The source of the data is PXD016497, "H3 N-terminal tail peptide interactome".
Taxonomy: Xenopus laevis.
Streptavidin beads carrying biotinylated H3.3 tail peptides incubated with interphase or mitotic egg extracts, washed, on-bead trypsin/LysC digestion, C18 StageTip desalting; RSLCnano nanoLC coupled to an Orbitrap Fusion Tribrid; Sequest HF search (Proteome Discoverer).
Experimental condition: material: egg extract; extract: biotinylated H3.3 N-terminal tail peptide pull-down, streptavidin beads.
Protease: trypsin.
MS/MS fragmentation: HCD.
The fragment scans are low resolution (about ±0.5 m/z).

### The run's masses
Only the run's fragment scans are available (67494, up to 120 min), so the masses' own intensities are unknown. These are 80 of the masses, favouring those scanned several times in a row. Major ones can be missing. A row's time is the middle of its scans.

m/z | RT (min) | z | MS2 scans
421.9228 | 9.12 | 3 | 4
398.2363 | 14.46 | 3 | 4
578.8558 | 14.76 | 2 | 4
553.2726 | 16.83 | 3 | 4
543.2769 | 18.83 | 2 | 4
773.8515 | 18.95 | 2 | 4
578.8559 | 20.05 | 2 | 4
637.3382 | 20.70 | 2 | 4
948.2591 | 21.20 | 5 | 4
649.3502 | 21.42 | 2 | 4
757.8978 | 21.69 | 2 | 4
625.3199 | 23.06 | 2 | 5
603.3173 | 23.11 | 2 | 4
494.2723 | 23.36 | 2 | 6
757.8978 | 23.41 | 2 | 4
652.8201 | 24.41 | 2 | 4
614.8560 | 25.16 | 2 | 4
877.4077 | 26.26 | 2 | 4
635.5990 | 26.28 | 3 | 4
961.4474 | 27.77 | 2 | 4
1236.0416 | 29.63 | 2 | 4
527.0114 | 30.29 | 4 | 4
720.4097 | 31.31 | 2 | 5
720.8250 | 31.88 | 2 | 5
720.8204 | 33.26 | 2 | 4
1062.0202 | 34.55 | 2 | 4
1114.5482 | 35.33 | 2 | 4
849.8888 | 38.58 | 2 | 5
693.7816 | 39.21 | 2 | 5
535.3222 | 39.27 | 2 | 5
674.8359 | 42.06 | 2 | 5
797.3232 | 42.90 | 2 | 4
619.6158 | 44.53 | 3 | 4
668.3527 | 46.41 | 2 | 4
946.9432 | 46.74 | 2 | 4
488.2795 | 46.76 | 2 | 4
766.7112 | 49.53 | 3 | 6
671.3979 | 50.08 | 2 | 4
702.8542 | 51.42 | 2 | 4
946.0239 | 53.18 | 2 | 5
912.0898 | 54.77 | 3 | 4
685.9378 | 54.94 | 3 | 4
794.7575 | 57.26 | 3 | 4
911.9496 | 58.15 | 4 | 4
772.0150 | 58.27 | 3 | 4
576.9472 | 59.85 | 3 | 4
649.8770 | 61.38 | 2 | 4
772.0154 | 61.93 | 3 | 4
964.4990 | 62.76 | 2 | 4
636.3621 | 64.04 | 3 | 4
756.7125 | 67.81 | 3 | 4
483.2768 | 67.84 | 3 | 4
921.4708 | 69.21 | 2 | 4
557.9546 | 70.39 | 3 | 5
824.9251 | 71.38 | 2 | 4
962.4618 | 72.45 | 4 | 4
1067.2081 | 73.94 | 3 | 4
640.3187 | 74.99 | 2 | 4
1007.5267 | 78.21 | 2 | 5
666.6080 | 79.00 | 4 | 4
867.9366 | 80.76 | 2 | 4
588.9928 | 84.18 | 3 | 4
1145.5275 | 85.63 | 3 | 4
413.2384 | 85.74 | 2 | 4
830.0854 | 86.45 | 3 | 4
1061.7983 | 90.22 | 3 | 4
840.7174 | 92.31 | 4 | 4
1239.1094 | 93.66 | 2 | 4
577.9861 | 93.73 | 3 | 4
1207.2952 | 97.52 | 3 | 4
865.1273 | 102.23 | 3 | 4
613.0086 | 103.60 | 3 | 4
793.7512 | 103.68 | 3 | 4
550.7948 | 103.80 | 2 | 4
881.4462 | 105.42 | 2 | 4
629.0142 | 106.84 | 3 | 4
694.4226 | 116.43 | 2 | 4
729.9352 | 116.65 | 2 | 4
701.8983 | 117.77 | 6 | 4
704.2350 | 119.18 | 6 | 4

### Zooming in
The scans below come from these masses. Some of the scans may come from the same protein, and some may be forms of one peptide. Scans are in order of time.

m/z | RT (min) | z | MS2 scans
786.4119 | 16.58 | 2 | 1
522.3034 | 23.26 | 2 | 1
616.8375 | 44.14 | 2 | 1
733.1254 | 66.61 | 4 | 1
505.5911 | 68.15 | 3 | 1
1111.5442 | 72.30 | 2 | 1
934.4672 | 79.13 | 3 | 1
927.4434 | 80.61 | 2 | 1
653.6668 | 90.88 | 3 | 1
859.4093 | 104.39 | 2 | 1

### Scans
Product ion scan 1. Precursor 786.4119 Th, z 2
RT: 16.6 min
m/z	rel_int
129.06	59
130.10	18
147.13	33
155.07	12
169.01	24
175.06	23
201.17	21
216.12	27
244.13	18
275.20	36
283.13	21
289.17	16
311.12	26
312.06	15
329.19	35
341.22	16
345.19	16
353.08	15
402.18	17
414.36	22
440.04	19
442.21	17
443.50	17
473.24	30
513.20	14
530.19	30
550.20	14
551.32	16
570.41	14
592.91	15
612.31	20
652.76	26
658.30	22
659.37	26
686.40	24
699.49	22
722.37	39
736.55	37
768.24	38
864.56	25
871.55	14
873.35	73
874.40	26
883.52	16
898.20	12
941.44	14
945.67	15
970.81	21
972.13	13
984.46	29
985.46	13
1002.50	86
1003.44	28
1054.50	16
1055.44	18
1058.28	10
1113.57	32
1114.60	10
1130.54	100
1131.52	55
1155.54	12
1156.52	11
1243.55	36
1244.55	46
Assignments:
y1 +R: 175.06
y2 +N: 289.17
y3 +L: 402.18
y4 +Q: 530.19
y5 +Q: 658.30
y7 +SQ: 873.35
y8 +E: 1002.50
y9 +Q: 1130.54
y10 +L: 1243.55
y11++ +Q: 686.40
b2 +LS: 201.17
b3 +Q: 329.19
b4 +L: 442.21
b5 +Q: 570.41
b6 +E: 699.49
y4-NH3: 513.20
y8-H2O: 984.46
b3-H2O: 311.12
a4: 414.36
y7 M+1: 874.40
y8-H2O M+1: 985.46
y8 M+1: 1003.44
y9 M+1: 1131.52
Ranked matches:
1. LSQLQESQQQLNR (confidence 0.99)
Source protein: Eps15R protein (Eps15R, Q6GN96)

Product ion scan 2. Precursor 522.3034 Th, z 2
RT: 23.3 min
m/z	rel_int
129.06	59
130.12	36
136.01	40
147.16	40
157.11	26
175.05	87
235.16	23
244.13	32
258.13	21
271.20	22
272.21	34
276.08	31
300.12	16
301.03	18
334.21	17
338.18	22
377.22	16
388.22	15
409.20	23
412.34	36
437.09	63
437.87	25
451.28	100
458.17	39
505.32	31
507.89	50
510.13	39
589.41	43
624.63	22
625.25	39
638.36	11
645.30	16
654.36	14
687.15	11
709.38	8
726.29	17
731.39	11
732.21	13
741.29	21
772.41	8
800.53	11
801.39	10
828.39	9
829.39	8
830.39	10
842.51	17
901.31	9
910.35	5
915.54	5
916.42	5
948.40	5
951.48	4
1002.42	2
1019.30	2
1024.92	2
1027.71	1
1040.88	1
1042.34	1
Assignments:
y1 +R: 175.05
y2 +Y: 338.18
y3 +V: 437.09
y4++ +L: 276.08
y5 +H: 687.15
y6 +L: 800.53
y7 +D: 915.54
y7++: 458.17
b2 +KD: 244.13
y1-H2O: 157.11
b5-H2O: 589.41
imm(Y): 136.01
Ranked matches:
1. KDLHLVYR (confidence 0.95)
Source protein: Uncharacterized protein LOC108703909 (LOC108703909, A0A8J1LQL4)

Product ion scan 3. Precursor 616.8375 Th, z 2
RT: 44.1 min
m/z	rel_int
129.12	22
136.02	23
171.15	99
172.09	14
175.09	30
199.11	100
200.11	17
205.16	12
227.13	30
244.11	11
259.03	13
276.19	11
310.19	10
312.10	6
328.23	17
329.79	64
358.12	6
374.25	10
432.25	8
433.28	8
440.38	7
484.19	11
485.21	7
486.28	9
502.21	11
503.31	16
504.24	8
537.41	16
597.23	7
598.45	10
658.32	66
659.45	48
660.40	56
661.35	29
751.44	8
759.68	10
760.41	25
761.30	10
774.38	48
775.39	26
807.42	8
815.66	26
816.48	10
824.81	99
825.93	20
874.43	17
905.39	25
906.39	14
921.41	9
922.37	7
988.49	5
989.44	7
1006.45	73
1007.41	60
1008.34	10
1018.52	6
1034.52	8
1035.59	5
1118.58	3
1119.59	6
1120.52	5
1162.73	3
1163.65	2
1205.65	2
Assignments:
y1 +R: 175.09
y3 +AQ: 374.25
y4 +E: 503.31
y7 +SAI: 774.38
y8 +M: 905.39
y9 +T: 1006.45
y10 +I: 1119.59
b2 +II: 227.13
b3 +T: 328.23
y4-NH3: 486.28
y9-H2O: 988.49
y9-NH3: 989.44
b3-H2O: 310.19
a2: 199.11
y7 M+1: 775.39
y8 M+1: 906.39
y10 M+1: 1120.52
Ranked matches:
1. IITMSAIEAQR (confidence 0.99)
Source protein: Uncharacterized protein zpy1.L isoform X1 (zpy1.L, A0A8J0USK1)

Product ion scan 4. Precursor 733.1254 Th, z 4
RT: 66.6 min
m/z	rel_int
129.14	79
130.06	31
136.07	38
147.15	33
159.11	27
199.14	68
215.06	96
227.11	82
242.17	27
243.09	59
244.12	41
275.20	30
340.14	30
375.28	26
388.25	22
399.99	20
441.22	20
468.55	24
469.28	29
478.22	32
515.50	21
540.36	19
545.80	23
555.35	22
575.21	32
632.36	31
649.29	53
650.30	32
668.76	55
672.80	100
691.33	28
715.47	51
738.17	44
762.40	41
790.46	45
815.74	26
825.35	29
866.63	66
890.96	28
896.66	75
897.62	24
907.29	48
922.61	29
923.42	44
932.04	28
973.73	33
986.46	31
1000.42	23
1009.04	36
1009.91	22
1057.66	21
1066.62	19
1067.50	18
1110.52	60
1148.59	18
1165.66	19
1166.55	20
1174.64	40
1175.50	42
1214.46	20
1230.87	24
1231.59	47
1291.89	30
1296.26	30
Assignments:
y1 +K: 147.15
y2 +K: 275.20
y3 +I: 388.25
y5 +NF: 649.29
y6 +I: 762.40
y12: 1291.89
y14+++ +HD: 515.50
y15++ +S: 815.74
y16++ +T: 866.63
y17++ +I: 923.42
y18++ +T: 973.73
y19++ +A: 1009.04
y20++ +D: 1066.62
y21++ +S: 1110.52
y22++ +E: 1174.64
y23++ +L: 1231.59
y25+++ +PE: 896.66
b2 +IE: 243.09
b3 +P: 340.14
b4 +E: 469.28
y1-H2O: 129.14
y20-H2O++: 1057.66
y22-H2O++: 1165.66
a2: 215.06
a4: 441.22
Ranked matches:
1. IEPELESDATITSHDGSTNGLINFIKK (confidence 0.99)
Source protein: Glucose-6-phosphate isomerase (gpi.S, Q6GP33)

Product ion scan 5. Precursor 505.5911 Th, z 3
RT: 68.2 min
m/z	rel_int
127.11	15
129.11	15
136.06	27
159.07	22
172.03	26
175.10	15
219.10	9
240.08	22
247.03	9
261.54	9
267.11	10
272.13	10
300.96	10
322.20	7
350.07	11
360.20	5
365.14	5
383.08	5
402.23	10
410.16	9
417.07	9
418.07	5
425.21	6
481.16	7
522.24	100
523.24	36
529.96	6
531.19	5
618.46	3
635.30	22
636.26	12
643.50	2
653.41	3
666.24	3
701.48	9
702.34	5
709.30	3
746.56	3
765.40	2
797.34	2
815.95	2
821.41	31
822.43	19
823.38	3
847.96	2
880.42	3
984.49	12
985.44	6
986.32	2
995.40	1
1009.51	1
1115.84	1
Assignments:
y1 +R: 175.10
y3 +HI: 425.21
y4 +P: 522.24
y4++: 261.54
y5 +I: 635.30
y6 +W: 821.41
y7 +Y: 984.49
b2 +GN: 172.03
b5 +IDM: 531.19
b7 +YW: 880.42
b3-H2O: 267.11
b4-NH3: 383.08
imm(Y): 136.06
imm(W): 159.07
y4 M+1: 523.24
y5 M+1: 636.26
y6 M+1: 822.43
y7 M+1: 985.44
Ranked matches:
1. GNIDMYWIPHIR (confidence 0.99)
Source protein: Uncharacterized protein zpy1.L isoform X1 (zpy1.L, A0A8J0USK1)

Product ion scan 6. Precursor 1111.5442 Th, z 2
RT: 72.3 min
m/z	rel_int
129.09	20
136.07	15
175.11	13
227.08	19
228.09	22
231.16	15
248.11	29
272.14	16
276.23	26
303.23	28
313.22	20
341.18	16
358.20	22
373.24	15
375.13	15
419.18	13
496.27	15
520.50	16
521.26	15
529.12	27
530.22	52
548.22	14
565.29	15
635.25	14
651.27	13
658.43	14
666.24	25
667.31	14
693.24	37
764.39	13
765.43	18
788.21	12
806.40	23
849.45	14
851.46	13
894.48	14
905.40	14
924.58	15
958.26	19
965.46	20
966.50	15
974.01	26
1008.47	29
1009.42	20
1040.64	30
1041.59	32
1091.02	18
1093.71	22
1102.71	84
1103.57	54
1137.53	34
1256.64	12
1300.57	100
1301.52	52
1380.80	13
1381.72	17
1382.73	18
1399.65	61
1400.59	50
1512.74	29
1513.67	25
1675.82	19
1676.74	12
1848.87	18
Assignments:
y2 +RK: 303.23
y4 +FD: 565.29
y5 +T: 666.24
y6 +V: 765.43
y7 +E: 894.48
y8 +N: 1008.47
y9 +E: 1137.53
y10 +Y: 1300.57
y10++: 651.27
y11 +V: 1399.65
y12 +L: 1512.74
y13 +Y: 1675.82
y15++ +GD: 924.58
y16++ +V: 974.01
b2 +QF: 276.23
b3 +V: 375.13
y1-H2O: 129.09
y4-NH3: 548.22
y11-H2O: 1381.72
b3-NH3: 358.20
b5-H2O: 529.12
b5-NH3: 530.22
b6-NH3: 693.24
b7-NH3: 806.40
b8-NH3: 905.40
a2: 248.11
p-H2O++: 1102.71
imm(Y): 136.07
y5 M+1: 667.31
y8 M+1: 1009.42
y10 M+1: 1301.52
y11 M+1: 1400.59
y12 M+1: 1513.67
y13 M+1: 1676.74
Ranked matches:
1. QFVGDYLVYENEVTFDRK (confidence 0.99)
Source protein: Uncharacterized protein zpy1.L isoform X1 (zpy1.L, A0A8J0USK1)

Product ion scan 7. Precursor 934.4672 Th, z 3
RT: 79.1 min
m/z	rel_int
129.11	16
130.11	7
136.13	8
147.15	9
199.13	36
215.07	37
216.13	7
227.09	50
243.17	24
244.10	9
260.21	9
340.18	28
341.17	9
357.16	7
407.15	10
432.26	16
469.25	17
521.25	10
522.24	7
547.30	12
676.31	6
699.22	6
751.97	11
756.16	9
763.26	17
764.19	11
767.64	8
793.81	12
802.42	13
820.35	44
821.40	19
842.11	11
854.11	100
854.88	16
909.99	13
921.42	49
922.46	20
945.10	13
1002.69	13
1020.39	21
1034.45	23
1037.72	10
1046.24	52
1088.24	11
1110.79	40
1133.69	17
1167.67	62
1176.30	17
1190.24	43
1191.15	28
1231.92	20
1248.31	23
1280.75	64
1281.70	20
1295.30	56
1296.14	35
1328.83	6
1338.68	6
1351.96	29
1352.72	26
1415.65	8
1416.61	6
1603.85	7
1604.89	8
Relative to scan 4, this peptide measures about 128.09 Da lighter. Recurring here: scan 4's b2, b3, b4 and y1. Shifted by that mass, divided by the ion's charge: scan 4's y3 to 260.21 (y2 here), y5 to 521.25 (y4 here), y15++ to 751.97 (y14++ here), y16++ to 802.42 (y15++ here), y19++ to 945.10 (y18++ here).
Assignments:
y1 +K: 147.15
y2 +I: 260.21
y3 +F: 407.15
y4 +N: 521.25
y13: 1415.65
y14++ +S: 751.97
y15 +T: 1603.85
y15++: 802.42
y18++ +ATI: 945.10
y19++ +D: 1002.69
y20++ +S: 1046.24
y21++ +E: 1110.79
y23++ +EL: 1231.92
y24+++ +P: 854.11
b2 +IE: 243.17
b3 +P: 340.18
b4 +E: 469.25
b15++: 820.35
y1-H2O: 129.11
y13-H2O++: 699.22
a2: 215.07
y13 M+1: 1416.61
y15 M+1: 1604.89
Ranked matches:
1. IEPELESDATITSHDGSTNGLINFIK (confidence 0.99)
Source protein: Glucose-6-phosphate isomerase (gpi.S, Q6GP33)

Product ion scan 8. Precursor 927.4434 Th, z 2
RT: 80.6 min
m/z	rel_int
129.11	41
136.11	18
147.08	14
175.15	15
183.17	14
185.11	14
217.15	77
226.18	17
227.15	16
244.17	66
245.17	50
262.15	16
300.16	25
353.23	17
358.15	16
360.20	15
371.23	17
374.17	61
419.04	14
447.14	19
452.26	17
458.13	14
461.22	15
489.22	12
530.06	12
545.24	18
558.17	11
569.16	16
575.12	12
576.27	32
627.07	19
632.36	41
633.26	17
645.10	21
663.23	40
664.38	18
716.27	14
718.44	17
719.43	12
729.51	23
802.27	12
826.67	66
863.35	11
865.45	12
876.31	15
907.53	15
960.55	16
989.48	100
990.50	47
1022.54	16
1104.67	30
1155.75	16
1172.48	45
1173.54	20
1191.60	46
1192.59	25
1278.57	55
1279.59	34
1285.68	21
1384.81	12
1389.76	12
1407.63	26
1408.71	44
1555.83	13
Assignments:
y1 +K: 147.08
y2 +P: 244.17
y4 +TL: 458.13
y5 +S: 545.24
y6 +S: 632.36
y9 +PFI: 989.48
y10 +D: 1104.67
y11 +S: 1191.60
y12 +S: 1278.57
y13 +E: 1407.63
y15++ +PF: 826.67
b3 +SDP: 300.16
b4 +F: 447.14
b5 +E: 576.27
b6 +S: 663.23
b8 +SD: 865.45
y1-H2O: 129.11
y2-H2O: 226.18
y13-H2O: 1389.76
b2-H2O: 185.11
b5-H2O: 558.17
b6-H2O: 645.10
a2: 175.15
a4: 419.04
y6 M+1: 633.26
b6 M+1: 664.38
y9 M+1: 990.50
y11 M+1: 1192.59
y12 M+1: 1279.59
Ranked matches:
1. SDPFESSDPFISSTLPK (confidence 0.99)
Source protein: Eps15R protein (Eps15R, Q6GN96)

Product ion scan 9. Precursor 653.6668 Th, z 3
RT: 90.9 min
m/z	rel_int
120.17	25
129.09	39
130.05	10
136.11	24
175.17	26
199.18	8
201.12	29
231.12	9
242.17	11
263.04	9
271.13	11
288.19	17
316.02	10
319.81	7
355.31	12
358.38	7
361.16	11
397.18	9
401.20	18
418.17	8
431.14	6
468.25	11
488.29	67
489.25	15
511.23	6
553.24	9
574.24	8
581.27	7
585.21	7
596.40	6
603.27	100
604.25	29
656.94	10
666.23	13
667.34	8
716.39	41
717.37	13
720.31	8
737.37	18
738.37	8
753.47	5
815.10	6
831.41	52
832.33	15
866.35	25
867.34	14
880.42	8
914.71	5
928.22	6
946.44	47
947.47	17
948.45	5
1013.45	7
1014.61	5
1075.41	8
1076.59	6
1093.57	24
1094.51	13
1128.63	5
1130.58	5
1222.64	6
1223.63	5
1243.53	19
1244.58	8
Assignments:
y1 +R: 175.17
y2 +L: 288.19
y3 +L: 401.20
y3++: 201.12
y4 +S: 488.29
y5 +D: 603.27
y6 +L: 716.39
y7 +D: 831.41
y8 +D: 946.44
y9 +F: 1093.57
y10 +E: 1222.64
b2 +LK: 242.17
b6: 666.23
b7 +A: 737.37
b8 +E: 866.35
b9 +F: 1013.45
b10 +D: 1128.63
b11 +D: 1243.53
y5-H2O: 585.21
a3 or y2-NH3: 271.13
imm(F): 120.17
imm(Y): 136.11
y4 M+1: 489.25
y5 M+1: 604.25
y6 M+1: 717.37
b7 M+1: 738.37
y7 M+1: 832.33
b8 M+1: 867.34
y8 M+1: 947.47
b9 M+1: 1014.61
y9 M+1: 1094.51
y10 M+1: 1223.63
b11 M+1: 1244.58
Ranked matches:
1. LKGFGYAEFDDLDSLLR (confidence 0.99)
Source protein: Eukaryotic translation initiation factor 4B (eif4b.S, A0A8J0ULY7)

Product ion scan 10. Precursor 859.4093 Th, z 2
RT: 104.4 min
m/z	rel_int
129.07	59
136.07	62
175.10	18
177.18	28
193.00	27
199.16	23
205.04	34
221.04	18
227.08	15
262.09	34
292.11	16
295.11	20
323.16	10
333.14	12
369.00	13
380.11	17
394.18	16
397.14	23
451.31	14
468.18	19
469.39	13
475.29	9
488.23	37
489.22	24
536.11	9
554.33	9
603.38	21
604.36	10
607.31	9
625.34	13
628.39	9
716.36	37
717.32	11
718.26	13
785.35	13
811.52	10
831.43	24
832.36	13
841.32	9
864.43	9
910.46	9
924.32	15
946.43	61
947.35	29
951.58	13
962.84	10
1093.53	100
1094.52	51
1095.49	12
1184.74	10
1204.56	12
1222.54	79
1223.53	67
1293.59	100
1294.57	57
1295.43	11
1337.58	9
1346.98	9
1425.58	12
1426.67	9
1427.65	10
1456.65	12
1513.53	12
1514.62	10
Against scan 9, the neutral mass is about 241.17 Da lighter. Recurring here: that scan's y1, y4, y5, y6, y7, y8, y9 and y10. Moved by the same mass: that scan's b8 to 625.34 (b6 here).
Assignments:
y1 +R: 175.10
y4 +SLL: 488.23
y5 +D: 603.38
y6 +L: 716.36
y7 +D: 831.43
y8 +D: 946.43
y9 +F: 1093.53
y10 +E: 1222.54
y11 +A: 1293.59
y12 +Y: 1456.65
y13 +G: 1513.53
b2 +GF: 205.04
b3 +G: 262.09
b6 +YAE: 625.34
y10-H2O: 1204.56
b6-H2O: 607.31
a2: 177.18
a4: 397.14
a5: 468.18
imm(Y): 136.07
y5 M+1: 604.36
y6 M+1: 717.32
y7 M+1: 832.36
y8 M+1: 947.35
y9 M+1: 1094.52
y10 M+1: 1223.53
y11 M+1: 1294.57
y13 M+1: 1514.62
Ranked matches:
1. GFGYAEFDDLDSLLR (confidence 0.99)
Source protein: Eukaryotic translation initiation factor 4B (eif4b.S, A0A8J0ULY7)

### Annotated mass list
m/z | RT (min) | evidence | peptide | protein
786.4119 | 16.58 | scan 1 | LSQLQESQQQLNR | Eps15R
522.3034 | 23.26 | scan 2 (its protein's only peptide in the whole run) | KDLHLVYR | Uncharacterized protein LOC108703909 (A0A8J1LQL4) (rests on one peptide)
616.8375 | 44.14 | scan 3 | IITMSAIEAQR | zpy1.L
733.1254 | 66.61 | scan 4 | IEPELESDATITSHDGSTNGLINFIKK | gpi.S
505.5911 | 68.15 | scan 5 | GNIDMYWIPHIR | zpy1.L
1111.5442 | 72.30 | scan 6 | QFVGDYLVYENEVTFDRK | zpy1.L
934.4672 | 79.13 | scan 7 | IEPELESDATITSHDGSTNGLINFIK | gpi.S
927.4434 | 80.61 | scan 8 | SDPFESSDPFISSTLPK | Eps15R
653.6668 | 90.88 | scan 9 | LKGFGYAEFDDLDSLLR | eif4b.S
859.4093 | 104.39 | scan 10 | GFGYAEFDDLDSLLR | eif4b.S

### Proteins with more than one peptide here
- Scans 1 and 8: 2 peptides of Eps15R protein (Eps15R, Q6GN96). These scans cover residues 546-558 and 689-705 of its 850 residues.
- Scans 3, 5 and 6: 3 peptides of Uncharacterized protein zpy1.L isoform X1 (zpy1.L, A0A8J0USK1). These scans cover residues 193-203, 518-529 and 662-679 of its 947 residues.
- Scans 4 and 7: 2 peptides of Glucose-6-phosphate isomerase (gpi.S, Q6GP33). These scans cover residues 524-550 of its 553 residues.
- Scans 9 and 10: 2 peptides of Eukaryotic translation initiation factor 4B (eif4b.S, A0A8J0ULY7). These scans cover residues 146-162 of its 615 residues.